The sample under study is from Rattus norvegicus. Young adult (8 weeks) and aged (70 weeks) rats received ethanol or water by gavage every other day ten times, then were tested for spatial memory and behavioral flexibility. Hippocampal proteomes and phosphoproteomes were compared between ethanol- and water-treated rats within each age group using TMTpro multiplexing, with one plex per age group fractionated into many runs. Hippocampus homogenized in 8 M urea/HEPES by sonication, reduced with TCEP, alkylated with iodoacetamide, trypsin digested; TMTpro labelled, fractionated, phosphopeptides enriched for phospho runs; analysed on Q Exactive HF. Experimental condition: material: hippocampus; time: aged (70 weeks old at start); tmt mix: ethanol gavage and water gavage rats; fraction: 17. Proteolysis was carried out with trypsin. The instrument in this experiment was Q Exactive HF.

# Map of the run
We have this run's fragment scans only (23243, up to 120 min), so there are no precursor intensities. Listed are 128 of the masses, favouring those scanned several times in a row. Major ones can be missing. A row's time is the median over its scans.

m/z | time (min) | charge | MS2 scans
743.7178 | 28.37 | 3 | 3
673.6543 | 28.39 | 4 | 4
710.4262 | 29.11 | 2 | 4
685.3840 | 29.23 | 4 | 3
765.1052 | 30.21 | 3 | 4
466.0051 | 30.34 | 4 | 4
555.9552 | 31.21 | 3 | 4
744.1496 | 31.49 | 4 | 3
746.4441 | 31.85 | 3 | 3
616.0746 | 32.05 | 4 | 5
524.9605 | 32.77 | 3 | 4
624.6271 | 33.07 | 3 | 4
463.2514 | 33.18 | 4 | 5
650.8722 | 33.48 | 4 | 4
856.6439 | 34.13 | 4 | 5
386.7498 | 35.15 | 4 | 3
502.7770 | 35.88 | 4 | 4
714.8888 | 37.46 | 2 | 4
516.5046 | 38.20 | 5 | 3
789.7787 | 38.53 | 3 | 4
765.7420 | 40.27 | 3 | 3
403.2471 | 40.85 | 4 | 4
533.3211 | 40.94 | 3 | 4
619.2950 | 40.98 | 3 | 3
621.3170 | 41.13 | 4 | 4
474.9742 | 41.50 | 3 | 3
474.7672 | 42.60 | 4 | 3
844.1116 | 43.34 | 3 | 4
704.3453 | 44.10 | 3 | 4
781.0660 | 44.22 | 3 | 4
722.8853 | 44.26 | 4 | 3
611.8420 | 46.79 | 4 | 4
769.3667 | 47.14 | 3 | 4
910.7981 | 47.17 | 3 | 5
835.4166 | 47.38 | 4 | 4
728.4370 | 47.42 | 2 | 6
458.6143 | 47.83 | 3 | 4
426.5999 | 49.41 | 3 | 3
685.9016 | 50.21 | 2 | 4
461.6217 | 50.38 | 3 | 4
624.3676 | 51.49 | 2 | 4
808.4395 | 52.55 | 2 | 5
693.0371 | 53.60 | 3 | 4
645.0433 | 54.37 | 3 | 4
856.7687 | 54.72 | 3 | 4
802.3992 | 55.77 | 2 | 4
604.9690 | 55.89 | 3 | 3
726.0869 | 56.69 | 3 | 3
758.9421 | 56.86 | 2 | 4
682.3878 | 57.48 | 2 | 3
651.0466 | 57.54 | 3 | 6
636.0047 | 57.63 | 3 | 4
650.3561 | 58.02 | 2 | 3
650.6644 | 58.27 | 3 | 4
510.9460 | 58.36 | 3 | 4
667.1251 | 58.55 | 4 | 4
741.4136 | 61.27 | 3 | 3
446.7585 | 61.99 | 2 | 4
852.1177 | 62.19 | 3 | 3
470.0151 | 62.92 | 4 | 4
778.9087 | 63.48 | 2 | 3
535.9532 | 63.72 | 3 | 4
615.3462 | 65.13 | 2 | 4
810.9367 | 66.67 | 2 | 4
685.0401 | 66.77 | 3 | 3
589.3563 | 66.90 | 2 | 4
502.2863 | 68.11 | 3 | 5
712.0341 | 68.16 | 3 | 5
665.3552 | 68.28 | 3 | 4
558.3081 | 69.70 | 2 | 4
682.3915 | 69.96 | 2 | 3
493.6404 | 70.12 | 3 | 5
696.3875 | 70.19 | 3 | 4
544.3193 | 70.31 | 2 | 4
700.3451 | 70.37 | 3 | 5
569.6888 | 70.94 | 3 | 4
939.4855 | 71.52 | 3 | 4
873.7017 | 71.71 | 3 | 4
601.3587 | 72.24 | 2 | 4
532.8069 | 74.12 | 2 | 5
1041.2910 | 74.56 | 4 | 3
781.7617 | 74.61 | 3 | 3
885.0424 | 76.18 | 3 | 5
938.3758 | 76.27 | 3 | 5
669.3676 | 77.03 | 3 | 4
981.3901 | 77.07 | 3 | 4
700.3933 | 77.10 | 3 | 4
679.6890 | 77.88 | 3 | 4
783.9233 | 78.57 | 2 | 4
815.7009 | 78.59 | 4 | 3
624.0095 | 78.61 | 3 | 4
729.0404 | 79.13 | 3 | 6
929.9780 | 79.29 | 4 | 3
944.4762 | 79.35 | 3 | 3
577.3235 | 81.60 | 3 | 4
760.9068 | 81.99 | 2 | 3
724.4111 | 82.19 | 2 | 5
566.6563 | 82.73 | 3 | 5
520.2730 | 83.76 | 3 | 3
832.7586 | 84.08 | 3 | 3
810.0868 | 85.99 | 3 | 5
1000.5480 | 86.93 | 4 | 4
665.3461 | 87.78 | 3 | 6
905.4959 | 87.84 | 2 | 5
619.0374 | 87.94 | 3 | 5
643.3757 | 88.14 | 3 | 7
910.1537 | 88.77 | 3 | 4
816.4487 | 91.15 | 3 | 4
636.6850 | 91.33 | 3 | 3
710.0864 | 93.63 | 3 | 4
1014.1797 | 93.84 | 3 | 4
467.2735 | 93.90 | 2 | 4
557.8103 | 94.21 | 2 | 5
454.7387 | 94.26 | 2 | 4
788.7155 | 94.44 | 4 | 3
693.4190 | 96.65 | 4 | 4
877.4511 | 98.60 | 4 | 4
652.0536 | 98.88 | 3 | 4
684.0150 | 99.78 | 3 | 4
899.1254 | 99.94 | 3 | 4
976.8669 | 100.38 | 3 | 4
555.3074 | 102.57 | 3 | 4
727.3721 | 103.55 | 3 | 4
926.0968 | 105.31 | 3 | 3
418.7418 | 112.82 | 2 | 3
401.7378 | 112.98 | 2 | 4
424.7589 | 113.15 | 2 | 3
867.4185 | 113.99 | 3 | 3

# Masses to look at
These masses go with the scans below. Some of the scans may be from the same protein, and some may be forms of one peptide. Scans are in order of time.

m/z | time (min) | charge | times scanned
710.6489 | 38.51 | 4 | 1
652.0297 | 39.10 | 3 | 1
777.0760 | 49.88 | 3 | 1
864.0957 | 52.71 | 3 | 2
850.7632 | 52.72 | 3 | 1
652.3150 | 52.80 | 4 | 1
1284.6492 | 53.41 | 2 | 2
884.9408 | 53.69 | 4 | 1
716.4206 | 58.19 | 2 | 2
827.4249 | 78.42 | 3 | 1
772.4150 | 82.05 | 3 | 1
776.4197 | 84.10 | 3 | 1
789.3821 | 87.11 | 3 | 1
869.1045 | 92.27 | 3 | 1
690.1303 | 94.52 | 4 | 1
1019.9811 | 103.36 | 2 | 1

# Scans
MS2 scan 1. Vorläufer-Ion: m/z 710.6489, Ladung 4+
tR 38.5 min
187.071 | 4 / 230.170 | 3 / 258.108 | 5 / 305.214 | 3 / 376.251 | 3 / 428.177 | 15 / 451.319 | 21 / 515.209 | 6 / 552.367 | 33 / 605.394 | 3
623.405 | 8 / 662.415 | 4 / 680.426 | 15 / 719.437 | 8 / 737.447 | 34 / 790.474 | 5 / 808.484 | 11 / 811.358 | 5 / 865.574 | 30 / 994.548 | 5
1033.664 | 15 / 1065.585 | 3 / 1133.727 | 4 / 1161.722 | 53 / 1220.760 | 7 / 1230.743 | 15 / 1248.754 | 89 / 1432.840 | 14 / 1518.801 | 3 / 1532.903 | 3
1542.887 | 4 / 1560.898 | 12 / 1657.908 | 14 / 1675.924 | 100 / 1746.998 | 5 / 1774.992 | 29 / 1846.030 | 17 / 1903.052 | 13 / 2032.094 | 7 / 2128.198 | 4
Ranking:
* (tmtpro)-AGK(tmtpro)PAQSPSQDVAGEAGGATK(tmtpro) - almost certain, 99%
Source protein: Tyrosine-protein kinase (Abl1, E9PT20)
Fragment ions: 187.071 -> int GE; 258.108 -> int AGE; 305.214 -> whole tag; 376.251 -> b1+; 428.177 -> int PSQD; 451.319 -> y1+; 552.367 -> y2+; 605.394 -> y3-H2O+; 623.405 -> y3+; 662.415 -> y4-H2O+; 680.426 -> y4+; 719.437 -> y5-H2O+; 737.447 -> y5+; 790.474 -> y6-H2O+; 808.484 -> y6+; 865.574 -> b3+; 994.548 -> y8+; 1033.664 -> b5+; 1065.585 -> y9+; 1133.727 -> a6+; 1161.722 -> b6+; 1220.760 -> a7+; 1230.743 -> b7-H2O+; 1248.754 -> b7+; 1432.840 -> b9+; 1532.903 -> a10+; 1542.887 -> b10-H2O+; 1560.898 -> b10+; 1657.908 -> b11-H2O+; 1675.924 -> b11+; 1746.998 -> a12+; 1774.992 -> b12+; 1846.030 -> b13+; 1903.052 -> b14+; 2032.094 -> b15+

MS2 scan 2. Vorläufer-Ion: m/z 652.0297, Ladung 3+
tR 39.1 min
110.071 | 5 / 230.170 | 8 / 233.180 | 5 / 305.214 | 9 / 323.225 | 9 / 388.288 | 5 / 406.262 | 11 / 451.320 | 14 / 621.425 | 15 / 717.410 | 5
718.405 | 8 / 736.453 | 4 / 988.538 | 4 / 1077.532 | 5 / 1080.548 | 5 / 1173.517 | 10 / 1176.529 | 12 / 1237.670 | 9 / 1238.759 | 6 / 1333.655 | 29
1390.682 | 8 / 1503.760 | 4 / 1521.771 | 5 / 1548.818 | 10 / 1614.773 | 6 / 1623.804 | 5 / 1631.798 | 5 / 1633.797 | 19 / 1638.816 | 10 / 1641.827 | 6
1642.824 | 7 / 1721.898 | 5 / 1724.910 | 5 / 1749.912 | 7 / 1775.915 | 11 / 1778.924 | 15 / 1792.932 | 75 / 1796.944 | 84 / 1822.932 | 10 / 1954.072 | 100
Ranking:
* (tmtpro)-TPVDRDTEDGLK(tmtpro) - almost certain, 99%
Source protein: Kelch-like protein 11 (Klhl11, D3ZPJ1)
Fragment ions: 305.214 -> whole tag; 406.262 -> b1+; 451.320 -> y1+; 621.425 -> y3+; 717.410 -> b4+; 736.453 -> y4+; 988.538 -> b6+; 1237.670 -> y8+; 1333.655 -> b9+; 1390.682 -> b10+; 1503.760 -> b11+; 1548.818 -> y11+; 1954.072 -> p+

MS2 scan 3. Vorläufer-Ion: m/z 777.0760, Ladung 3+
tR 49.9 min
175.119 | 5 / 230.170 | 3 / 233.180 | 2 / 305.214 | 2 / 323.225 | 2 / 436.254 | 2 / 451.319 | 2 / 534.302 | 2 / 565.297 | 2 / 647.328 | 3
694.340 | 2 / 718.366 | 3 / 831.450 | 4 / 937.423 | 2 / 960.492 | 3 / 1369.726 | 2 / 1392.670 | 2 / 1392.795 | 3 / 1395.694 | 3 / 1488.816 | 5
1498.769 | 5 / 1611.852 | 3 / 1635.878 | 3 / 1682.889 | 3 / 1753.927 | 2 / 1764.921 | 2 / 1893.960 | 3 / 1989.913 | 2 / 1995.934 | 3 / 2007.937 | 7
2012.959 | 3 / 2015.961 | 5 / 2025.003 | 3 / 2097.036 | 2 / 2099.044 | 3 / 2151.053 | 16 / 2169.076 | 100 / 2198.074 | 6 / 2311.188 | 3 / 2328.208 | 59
Ranking:
* (tmtpro)-MEENEK(tmtpro)ELAAC(cam)QLR - almost certain, 99%
Source protein: Kinesin-1 heavy chain (Kif5b, Q2PQA9)
Fragment ions: 175.119 -> y1+; 305.214 -> whole tag; 436.254 -> b1+; 565.297 -> b2+; 647.328 -> y5+; 694.340 -> b3+; 718.366 -> y6+; 831.450 -> y7+; 937.423 -> b5+; 960.492 -> y8+; 1369.726 -> b6+; 1392.795 -> y9+; 1498.769 -> b7+; 1611.852 -> b8+; 1635.878 -> y11+; 1682.889 -> b9+; 1753.927 -> b10+; 1764.921 -> y12+; 1893.960 -> y13+; 2025.003 -> b12-NH3+

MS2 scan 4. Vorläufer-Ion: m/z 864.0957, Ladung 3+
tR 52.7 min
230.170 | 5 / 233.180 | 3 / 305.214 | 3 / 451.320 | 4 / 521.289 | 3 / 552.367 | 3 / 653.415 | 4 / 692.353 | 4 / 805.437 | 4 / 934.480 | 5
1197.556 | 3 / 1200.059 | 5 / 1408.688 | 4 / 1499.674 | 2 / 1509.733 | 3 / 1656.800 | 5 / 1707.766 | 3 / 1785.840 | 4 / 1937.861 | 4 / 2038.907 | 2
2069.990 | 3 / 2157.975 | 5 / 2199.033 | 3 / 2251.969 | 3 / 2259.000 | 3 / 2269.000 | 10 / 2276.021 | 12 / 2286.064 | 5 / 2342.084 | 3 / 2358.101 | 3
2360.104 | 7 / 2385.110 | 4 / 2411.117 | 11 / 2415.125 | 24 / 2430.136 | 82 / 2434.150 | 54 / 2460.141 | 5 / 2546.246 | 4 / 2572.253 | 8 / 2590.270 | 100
Ranking:
* (tmtpro)-SENGLEFTSSGSANTETTK(tmtpro) + a sodium ion in place of a proton (+21.982 Da) (site open) - about even, 40%
Source protein: Non-selective voltage-gated ion channel VDAC1 (Vdac1, Q9Z2L0), if the peptide is right
Fragment ions: 305.214 -> whole tag; 451.320 -> y1+; 521.289 -> b2+; 552.367 -> y2+; 653.415 -> y3+; 692.353 -> b4+; 805.437 -> b5+; 934.480 -> b6+; 1408.688 -> y11+; 1509.733 -> y12+; 1656.800 -> y13+; 1785.840 -> y14+; 1937.861 -> b16+; 2038.907 -> b17+; 2069.990 -> y17+; 2199.033 -> y18+; 2590.270 -> p+

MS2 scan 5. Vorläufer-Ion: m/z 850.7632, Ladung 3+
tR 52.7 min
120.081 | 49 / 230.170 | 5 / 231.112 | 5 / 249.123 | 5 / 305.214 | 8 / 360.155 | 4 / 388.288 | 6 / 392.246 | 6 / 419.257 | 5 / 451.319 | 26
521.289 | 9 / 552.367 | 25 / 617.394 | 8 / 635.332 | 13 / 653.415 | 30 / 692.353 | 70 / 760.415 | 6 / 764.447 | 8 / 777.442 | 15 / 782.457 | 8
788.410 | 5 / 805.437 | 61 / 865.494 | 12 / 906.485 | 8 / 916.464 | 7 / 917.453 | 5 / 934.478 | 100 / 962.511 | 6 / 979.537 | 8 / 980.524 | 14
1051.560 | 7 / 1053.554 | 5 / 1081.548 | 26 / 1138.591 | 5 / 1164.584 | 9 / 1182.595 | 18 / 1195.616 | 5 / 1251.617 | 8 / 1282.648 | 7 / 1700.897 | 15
Ranking:
* (tmtpro)-SENGLEFTSSGSANT(-h2o)ETTK(tmtpro) - more likely than not, 75%
* (tmtpro)-SENGLEFTS(-h2o)SGSANTETTK(tmtpro) - less likely, 5%
Too few site-determining ions to place the modification firmly.
Source protein: Non-selective voltage-gated ion channel VDAC1 (Vdac1, Q9Z2L0), if the peptide is right
Fragment ions for the leading candidate: 120.081 -> immonium F; 231.112 -> int FT-H2O; 249.123 -> int FT; 305.214 -> whole tag; 392.246 -> b1+; 451.319 -> y1+; 521.289 -> b2+; 552.367 -> y2+; 635.332 -> b3+; 653.415 -> y3+; 692.353 -> b4+; 764.447 -> y4-H2O+; 777.442 -> a5+; 782.457 -> y4+; 788.410 -> b5-NH3+; 805.437 -> b5+; 865.494 -> y5+; 906.485 -> a6+; 916.464 -> b6-H2O+; 917.453 -> b6-NH3+; 934.478 -> b6+; 962.511 -> y6-NH3+; 979.537 -> y6+; 1053.554 -> a7+; 1081.548 -> b7+; 1164.584 -> b8-H2O+; 1182.595 -> b8+; 1251.617 -> b9-H2O+

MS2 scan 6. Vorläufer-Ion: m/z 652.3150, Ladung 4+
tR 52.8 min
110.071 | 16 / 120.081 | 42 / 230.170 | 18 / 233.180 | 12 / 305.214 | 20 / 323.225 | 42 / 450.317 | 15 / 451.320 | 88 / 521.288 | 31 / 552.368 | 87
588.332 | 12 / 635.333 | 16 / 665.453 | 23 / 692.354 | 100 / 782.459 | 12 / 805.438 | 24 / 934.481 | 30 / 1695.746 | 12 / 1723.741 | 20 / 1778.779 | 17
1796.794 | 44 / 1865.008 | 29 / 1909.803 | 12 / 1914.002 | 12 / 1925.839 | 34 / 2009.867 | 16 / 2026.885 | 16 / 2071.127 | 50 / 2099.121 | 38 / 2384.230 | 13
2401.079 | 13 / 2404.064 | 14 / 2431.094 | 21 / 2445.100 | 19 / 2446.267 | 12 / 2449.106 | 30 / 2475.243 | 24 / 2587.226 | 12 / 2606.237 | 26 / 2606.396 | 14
Ranking:
* (tmtpro)-SENGLEFTSSGSANTETTK(tmtpro) + a calcium ion in place of two protons (+37.947 Da) (site open) - about even, 40%
Source protein: Non-selective voltage-gated ion channel VDAC1 (Vdac1, Q9Z2L0), if the peptide is right
Fragment ions: 120.081 -> immonium F; 305.214 -> whole tag; 451.320 -> y1+; 521.288 -> b2+; 552.368 -> y2+; 635.333 -> b3+; 692.354 -> b4+; 782.459 -> y4+; 805.438 -> b5+; 1695.746 -> a14+; 1723.741 -> b14+; 2606.237 -> p+

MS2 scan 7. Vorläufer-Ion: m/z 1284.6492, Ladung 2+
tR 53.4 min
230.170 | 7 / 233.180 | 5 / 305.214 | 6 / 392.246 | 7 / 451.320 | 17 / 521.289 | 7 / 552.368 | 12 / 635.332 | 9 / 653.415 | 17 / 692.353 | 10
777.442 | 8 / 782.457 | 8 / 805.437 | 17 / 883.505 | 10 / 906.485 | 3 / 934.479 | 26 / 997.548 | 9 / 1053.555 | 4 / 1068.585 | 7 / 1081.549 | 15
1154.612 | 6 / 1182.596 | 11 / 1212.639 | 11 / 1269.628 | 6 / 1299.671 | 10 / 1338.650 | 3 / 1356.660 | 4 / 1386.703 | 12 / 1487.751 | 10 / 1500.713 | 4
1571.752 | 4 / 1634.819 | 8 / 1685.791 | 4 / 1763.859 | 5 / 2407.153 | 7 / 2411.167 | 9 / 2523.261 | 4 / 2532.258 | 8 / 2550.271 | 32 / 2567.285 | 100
Ranking:
* (tmtpro)-SENGLEFTSSGSANTETTK(tmtpro) - almost certain, 99%
Source protein: Non-selective voltage-gated ion channel VDAC1 (Vdac1, Q9Z2L0)
Fragment ions: 305.214 -> whole tag; 392.246 -> b1+; 451.320 -> y1+; 521.289 -> b2+; 552.368 -> y2+; 635.332 -> b3+; 653.415 -> y3+; 692.353 -> b4+; 777.442 -> a5+; 782.457 -> y4+; 805.437 -> b5+; 883.505 -> y5+; 906.485 -> a6+; 934.479 -> b6+; 997.548 -> y6+; 1053.555 -> a7+; 1068.585 -> y7+; 1081.549 -> b7+; 1182.596 -> b8+; 1212.639 -> y9+; 1269.628 -> b9+; 1299.671 -> y10+; 1338.650 -> b10-H2O+; 1356.660 -> b10+; 1386.703 -> y11+; 1487.751 -> y12+; 1500.713 -> b12+; 1571.752 -> b13+; 1634.819 -> y13+; 1685.791 -> b14+; 1763.859 -> y14+

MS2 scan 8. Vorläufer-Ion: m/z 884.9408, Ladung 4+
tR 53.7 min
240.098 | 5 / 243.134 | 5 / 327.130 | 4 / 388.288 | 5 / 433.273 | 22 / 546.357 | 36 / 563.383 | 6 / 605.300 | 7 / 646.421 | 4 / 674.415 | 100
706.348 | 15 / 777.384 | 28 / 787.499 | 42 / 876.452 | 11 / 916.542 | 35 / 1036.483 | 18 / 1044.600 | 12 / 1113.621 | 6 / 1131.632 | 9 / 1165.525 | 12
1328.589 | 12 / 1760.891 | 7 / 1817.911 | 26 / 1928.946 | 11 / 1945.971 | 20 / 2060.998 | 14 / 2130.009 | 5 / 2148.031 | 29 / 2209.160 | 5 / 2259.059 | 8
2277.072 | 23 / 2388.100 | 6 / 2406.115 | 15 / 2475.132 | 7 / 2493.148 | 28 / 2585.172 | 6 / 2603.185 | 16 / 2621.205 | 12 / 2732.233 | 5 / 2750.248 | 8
Ranking:
* (tmtpro)-GALQIEQSEESDQGK(tmtpro)YEC(cam)VATNSAGTR - almost certain, 99%
Source protein: protein-tyrosine-phosphatase (Ptprd, A0ABK0LD14)
Fragment ions: 243.134 -> int IE; 433.273 -> b2+; 546.357 -> b3+; 605.300 -> y6+; 646.421 -> a4+; 674.415 -> b4+; 706.348 -> y7+; 777.384 -> y8+; 787.499 -> b5+; 876.452 -> y9+; 916.542 -> b6+; 1036.483 -> y10+; 1044.600 -> b7+; 1113.621 -> b8-H2O+; 1131.632 -> b8+; 1165.525 -> y11+; 1328.589 -> y12+; 1760.891 -> y13+; 1817.911 -> y14+; 1928.946 -> y15-NH3+; 1945.971 -> y15+; 2060.998 -> y16+; 2130.009 -> y17-H2O+; 2148.031 -> y17+; 2209.160 -> b15+; 2259.059 -> y18-H2O+; 2277.072 -> y18+; 2388.100 -> y19-H2O+; 2406.115 -> y19+; 2475.132 -> y20-H2O+; 2493.148 -> y20+; 2603.185 -> y21-H2O+; 2621.205 -> y21+; 2732.233 -> y22-H2O+; 2750.248 -> y22+

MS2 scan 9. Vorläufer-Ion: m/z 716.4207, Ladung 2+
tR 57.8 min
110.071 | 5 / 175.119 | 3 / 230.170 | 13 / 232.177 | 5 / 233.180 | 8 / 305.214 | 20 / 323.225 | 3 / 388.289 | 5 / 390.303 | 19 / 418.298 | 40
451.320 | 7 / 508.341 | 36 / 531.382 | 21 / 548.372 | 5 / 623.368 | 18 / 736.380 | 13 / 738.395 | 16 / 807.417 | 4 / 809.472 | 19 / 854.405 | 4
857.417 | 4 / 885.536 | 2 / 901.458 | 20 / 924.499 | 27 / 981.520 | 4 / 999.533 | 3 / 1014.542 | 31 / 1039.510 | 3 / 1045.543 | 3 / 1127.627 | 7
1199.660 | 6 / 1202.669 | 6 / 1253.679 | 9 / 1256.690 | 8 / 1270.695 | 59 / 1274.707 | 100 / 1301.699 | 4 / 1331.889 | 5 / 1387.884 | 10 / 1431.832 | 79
Ranking:
* (tmtpro)-ILYDDGK(tmtpro) - almost certain, 99%
Source protein: protein-tyrosine-phosphatase (Ptprd, A0ABK0LD14)
Fragment ions: 305.214 -> whole tag; 390.303 -> a1+; 418.298 -> b1+; 451.320 -> y1+; 508.341 -> y2+; 531.382 -> b2+; 623.368 -> y3+; 738.395 -> y4+; 809.472 -> b4+; 901.458 -> y5+; 924.499 -> b5+; 981.520 -> b6+; 1014.542 -> y6+; 1431.832 -> p+

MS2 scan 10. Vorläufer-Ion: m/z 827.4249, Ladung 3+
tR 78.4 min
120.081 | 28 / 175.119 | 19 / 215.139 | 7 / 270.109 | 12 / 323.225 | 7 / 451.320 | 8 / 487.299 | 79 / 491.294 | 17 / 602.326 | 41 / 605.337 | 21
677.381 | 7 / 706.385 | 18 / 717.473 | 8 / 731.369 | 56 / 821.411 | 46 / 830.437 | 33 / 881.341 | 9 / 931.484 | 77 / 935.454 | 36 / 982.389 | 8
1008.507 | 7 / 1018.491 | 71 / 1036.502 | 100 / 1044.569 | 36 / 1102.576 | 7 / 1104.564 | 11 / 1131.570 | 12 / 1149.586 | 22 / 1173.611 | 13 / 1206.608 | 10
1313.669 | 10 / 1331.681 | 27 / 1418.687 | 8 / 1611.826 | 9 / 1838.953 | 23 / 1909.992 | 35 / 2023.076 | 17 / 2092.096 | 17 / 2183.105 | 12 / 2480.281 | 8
Ranking:
* (tmtpro)-WNTDNTLGTEITVEDQLAR - almost certain, 99%
Source protein: Non-selective voltage-gated ion channel VDAC1 (Vdac1, Q9Z2L0)
Fragment ions: 175.119 -> y1+; 215.139 -> int TL; 487.299 -> y4+; 491.294 -> b1+; 602.326 -> y5+; 605.337 -> b2+; 706.385 -> b3+; 731.369 -> y6+; 821.411 -> b4+; 830.437 -> y7+; 931.484 -> y8+; 935.454 -> b5+; 1008.507 -> a6+; 1018.491 -> b6-H2O+; 1036.502 -> b6+; 1044.569 -> y9+; 1131.570 -> b7-H2O+; 1149.586 -> b7+; 1173.611 -> y10+; 1206.608 -> b8+; 1313.669 -> y12-H2O+; 1331.681 -> y12+; 1418.687 -> b10-H2O+

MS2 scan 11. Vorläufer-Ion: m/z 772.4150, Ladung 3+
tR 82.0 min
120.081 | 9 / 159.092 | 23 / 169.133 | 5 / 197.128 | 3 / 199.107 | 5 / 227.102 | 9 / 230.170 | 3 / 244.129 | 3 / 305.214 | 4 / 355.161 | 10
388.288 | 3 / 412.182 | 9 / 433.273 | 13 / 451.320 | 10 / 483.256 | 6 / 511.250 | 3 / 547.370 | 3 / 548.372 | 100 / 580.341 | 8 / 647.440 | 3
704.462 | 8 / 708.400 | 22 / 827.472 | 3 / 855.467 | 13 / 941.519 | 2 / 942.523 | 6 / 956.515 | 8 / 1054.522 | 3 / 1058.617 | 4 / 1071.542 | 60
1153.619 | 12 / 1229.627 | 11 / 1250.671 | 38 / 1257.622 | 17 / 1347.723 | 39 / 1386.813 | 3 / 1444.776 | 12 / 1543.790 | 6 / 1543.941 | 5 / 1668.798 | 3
Ranking:
* (tmtpro)-QFQFTDWPEQGVPK(tmtpro) - almost certain, 99%
Source protein: protein-tyrosine-phosphatase (Ptprd, A0ABK0LD14)
Fragment ions: 120.081 -> immonium F; 159.092 -> immonium W; 169.133 -> int VP-CO; 197.128 -> int VP; 199.107 -> int PE-CO; 227.102 -> int PE; 305.214 -> whole tag; 355.161 -> int PEQ; 412.182 -> int PEQG; 433.273 -> b1+; 451.320 -> y1+; 511.250 -> int PEQGV; 548.372 -> y2+; 580.341 -> b2+; 647.440 -> y3+; 704.462 -> y4+; 708.400 -> b3+; 827.472 -> a4+; 855.467 -> b4+; 956.515 -> b5+; 1054.522 -> b6-NH3+; 1058.617 -> y7+; 1071.542 -> b6+; 1229.627 -> a7+; 1257.622 -> b7+; 1668.798 -> b11+

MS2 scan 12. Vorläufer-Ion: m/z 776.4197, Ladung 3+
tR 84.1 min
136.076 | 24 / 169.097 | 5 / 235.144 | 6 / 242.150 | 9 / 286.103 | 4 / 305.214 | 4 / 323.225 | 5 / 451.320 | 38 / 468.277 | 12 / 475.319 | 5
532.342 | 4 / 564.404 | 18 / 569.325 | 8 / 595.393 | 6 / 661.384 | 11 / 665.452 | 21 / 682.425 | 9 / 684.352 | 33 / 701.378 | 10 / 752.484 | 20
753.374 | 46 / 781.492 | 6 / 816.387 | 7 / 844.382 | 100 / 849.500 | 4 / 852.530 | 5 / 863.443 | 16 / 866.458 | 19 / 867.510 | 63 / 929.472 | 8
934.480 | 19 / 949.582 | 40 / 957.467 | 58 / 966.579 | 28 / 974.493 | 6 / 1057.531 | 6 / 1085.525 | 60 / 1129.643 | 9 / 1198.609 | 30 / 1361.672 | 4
Ranking:
* (tmtpro)-GLGESDALDSEPAVSPLLPR - almost certain, 99%
Source protein: Tyrosine-protein kinase (Abl1, E9PT20)
Fragment ions: 305.214 -> whole tag; 475.319 -> b2+; 532.342 -> b3+; 595.393 -> y5+; 661.384 -> b4+; 682.425 -> y6+; 781.492 -> y7+; 852.530 -> y8+; 863.443 -> b6+; 934.480 -> b7+; 949.582 -> y9+
Probably co-isolated: (tmtpro)-YTDC(cam)LQLYVNSTLK(tmtpro)/3 at m/z 776.09, with 451.320 -> y1+; 564.404 -> y2+; 569.325 -> b2+; 665.452 -> y3+; 684.352 -> b3+; 752.484 -> y4+; 844.382 -> b4+; 957.467 -> b5+; 1085.525 -> b6+; 1198.609 -> b7+; 1361.672 -> b8+

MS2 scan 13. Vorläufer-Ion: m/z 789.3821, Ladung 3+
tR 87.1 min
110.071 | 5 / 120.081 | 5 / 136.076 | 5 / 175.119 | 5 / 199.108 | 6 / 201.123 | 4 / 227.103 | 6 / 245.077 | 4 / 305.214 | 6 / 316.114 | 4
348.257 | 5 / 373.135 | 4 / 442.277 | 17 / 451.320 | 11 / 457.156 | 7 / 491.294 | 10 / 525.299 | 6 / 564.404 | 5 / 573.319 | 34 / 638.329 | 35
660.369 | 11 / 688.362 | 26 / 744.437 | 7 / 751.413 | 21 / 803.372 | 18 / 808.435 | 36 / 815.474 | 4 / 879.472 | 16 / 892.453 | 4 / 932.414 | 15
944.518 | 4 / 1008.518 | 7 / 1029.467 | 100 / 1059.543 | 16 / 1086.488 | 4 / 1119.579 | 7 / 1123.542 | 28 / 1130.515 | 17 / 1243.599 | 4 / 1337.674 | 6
Ranking:
* (tmtpro)-WM(ox)LGAEDLTPEDDMPIGR - almost certain, 99%
Source protein: protein-tyrosine-phosphatase (Ptprd, A0ABK0LD14)
Fragment ions: 175.119 -> y1+; 199.108 -> int TP; 227.103 -> int PE; 245.077 -> int ED; 305.214 -> whole tag; 316.114 -> int AED; 373.135 -> int GAED; 442.277 -> y4+; 457.156 -> int PEDD; 491.294 -> b1+; 573.319 -> y5+; 638.329 -> b2+; 744.437 -> b4-CH4SO+; 751.413 -> b3+; 803.372 -> y7+; 808.435 -> b4+; 815.474 -> b5-CH4SO+; 879.472 -> b5+; 932.414 -> y8+; 944.518 -> b6-CH4SO+; 1008.518 -> b6+; 1029.467 -> y9+; 1059.543 -> b7-CH4SO+; 1123.542 -> b7+; 1130.515 -> y10+; 1243.599 -> y11+; 1337.674 -> b9+

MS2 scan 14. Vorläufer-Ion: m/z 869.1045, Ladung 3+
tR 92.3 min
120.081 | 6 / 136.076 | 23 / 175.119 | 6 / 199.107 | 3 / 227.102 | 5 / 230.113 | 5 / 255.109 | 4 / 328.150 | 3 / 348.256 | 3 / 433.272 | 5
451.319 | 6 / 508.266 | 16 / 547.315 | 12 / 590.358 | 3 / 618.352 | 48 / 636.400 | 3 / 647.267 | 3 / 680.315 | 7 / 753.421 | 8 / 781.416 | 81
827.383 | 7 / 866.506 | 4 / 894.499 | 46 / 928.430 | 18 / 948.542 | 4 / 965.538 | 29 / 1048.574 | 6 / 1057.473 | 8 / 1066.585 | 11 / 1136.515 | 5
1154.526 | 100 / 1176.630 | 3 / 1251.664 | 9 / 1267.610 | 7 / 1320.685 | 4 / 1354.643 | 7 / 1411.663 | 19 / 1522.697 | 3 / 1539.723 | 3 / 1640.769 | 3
Ranking:
* (tmtpro)-QNAYIATQGSLPETFGDFWR - almost certain, 99%
Source protein: protein-tyrosine-phosphatase (Ptprd, A0ABK0LD14)
Fragment ions: 120.081 -> immonium F; 136.076 -> immonium Y; 175.119 -> y1+; 199.107 -> int PE-CO; 227.102 -> int PE; 230.113 -> int TQ; 328.150 -> int PET; 433.272 -> b1+; 508.266 -> y3+; 547.315 -> b2+; 590.358 -> a3+; 618.352 -> b3+; 647.267 -> int PETFGD; 680.315 -> y5+; 753.421 -> a4+; 781.416 -> b4+; 827.383 -> y6+; 866.506 -> a5+; 894.499 -> b5+; 928.430 -> y7+; 965.538 -> b6+; 1048.574 -> b7-H2O+; 1057.473 -> y8+; 1066.585 -> b7+; 1136.515 -> y9-H2O+; 1154.526 -> y9+; 1176.630 -> b8-H2O+; 1251.664 -> b9+; 1267.610 -> y10+; 1320.685 -> b10-H2O+; 1354.643 -> y11+; 1411.663 -> y12+; 1522.697 -> y13-NH3+; 1539.723 -> y13+; 1640.769 -> y14+

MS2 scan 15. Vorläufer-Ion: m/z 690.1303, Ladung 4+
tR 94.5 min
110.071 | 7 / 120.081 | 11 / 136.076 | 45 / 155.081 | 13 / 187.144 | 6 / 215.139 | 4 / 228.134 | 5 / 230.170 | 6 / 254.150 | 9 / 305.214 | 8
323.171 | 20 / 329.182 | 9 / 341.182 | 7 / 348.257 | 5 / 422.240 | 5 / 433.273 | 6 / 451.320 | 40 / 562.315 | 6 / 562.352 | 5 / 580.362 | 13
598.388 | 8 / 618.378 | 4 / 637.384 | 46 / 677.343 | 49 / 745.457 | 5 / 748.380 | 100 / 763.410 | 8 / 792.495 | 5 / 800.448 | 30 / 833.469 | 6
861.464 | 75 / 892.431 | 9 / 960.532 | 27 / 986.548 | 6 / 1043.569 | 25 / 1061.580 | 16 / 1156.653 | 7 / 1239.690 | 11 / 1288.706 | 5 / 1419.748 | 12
Ranking:
* (tmtpro)-GAEDALVTLNMVPGVSVYGEK(tmtpro) - almost certain, 99%
Source protein: RCG32973 (Fbll1, A6HDI9)
Fragment ions: 136.076 -> immonium Y; 155.081 -> int PG; 187.144 -> int TL-CO; 215.139 -> int TL; 228.134 -> int LN; 254.150 -> int VPG; 305.214 -> whole tag; 329.182 -> int TLN; 341.182 -> int PGVS; 433.273 -> b2+; 451.320 -> y1+; 562.315 -> b3+; 562.352 -> y2-H2O+; 580.362 -> y2+; 637.384 -> y3+; 677.343 -> b4+; 748.380 -> b5+; 800.448 -> y4+; 833.469 -> a6+; 861.464 -> b6+; 960.532 -> b7+; 986.548 -> y6+; 1043.569 -> b8-H2O+; 1061.580 -> b8+; 1156.653 -> b9-H2O+; 1239.690 -> y9+; 1288.706 -> b10+; 1419.748 -> b11+

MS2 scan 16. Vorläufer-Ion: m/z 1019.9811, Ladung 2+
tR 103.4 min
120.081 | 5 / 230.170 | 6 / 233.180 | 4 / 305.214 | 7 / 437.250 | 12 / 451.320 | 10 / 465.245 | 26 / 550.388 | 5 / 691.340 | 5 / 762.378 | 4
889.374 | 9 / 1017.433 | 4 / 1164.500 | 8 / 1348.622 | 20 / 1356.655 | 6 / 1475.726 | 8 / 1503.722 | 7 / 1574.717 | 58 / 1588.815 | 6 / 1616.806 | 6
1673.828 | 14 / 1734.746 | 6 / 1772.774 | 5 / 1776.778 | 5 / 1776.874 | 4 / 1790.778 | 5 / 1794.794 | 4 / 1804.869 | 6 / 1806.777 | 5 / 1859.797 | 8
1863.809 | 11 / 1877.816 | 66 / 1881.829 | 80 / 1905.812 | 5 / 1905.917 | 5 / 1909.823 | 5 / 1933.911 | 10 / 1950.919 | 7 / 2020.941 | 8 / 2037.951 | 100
Ranking: no reliable match

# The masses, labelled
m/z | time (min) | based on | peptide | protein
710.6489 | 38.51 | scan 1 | (tmtpro)-AGK(tmtpro)PAQSPSQDVAGEAGGATK(tmtpro) | Abl1
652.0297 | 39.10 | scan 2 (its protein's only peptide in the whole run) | (tmtpro)-TPVDRDTEDGLK(tmtpro) | Klhl11 (rests on one peptide)
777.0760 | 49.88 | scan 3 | (tmtpro)-MEENEK(tmtpro)ELAAC(cam)QLR | Kif5b
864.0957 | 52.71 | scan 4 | (tmtpro)-SENGLEFTSSGSANTETTK(tmtpro), carrying a sodium ion in place of a proton (+21.982 Da) at an undetermined site (only a guess) | Vdac1, if the peptide is right
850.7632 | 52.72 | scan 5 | (tmtpro)-SENGLEFTSSGSANT(-h2o)ETTK(tmtpro) (uncertain) | Vdac1, if the peptide is right
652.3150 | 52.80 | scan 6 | (tmtpro)-SENGLEFTSSGSANTETTK(tmtpro), carrying a calcium ion in place of two protons (+37.947 Da) at an undetermined site (only a guess) | Vdac1, if the peptide is right
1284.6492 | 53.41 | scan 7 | (tmtpro)-SENGLEFTSSGSANTETTK(tmtpro) | Vdac1
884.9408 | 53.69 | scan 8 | (tmtpro)-GALQIEQSEESDQGK(tmtpro)YEC(cam)VATNSAGTR | Ptprd
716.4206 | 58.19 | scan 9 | (tmtpro)-ILYDDGK(tmtpro) | Ptprd
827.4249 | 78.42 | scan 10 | (tmtpro)-WNTDNTLGTEITVEDQLAR | Vdac1
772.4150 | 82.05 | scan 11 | (tmtpro)-QFQFTDWPEQGVPK(tmtpro) | Ptprd
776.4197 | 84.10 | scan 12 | (tmtpro)-GLGESDALDSEPAVSPLLPR | Abl1
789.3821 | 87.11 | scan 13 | (tmtpro)-WM(ox)LGAEDLTPEDDMPIGR | Ptprd
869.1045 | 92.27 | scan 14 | (tmtpro)-QNAYIATQGSLPETFGDFWR | Ptprd
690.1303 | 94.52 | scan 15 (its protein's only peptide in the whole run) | (tmtpro)-GAEDALVTLNMVPGVSVYGEK(tmtpro) | Fbll1 (rests on one peptide)
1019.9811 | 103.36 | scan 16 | no label | -

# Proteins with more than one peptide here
- Scans 1 and 12: 2 peptides of Tyrosine-protein kinase (Abl1, E9PT20). These scans cover residues 574-593 and 922-942 of its 1143 residues.
- Scans 7 and 10: 2 peptides of Non-selective voltage-gated ion channel VDAC1 (Vdac1, Q9Z2L0). These scans cover residues 35-53 and 75-93 of its 283 residues. Scans 4, 5 and 6 may belong here too.
- Scans 8, 9, 11, 13 and 14: 5 peptides of protein-tyrosine-phosphatase (Ptprd, A0ABK0LD14). These scans cover residues 194-220, 272-289, 1055-1061, 1439-1458 and 1819-1832 of its 1929 residues.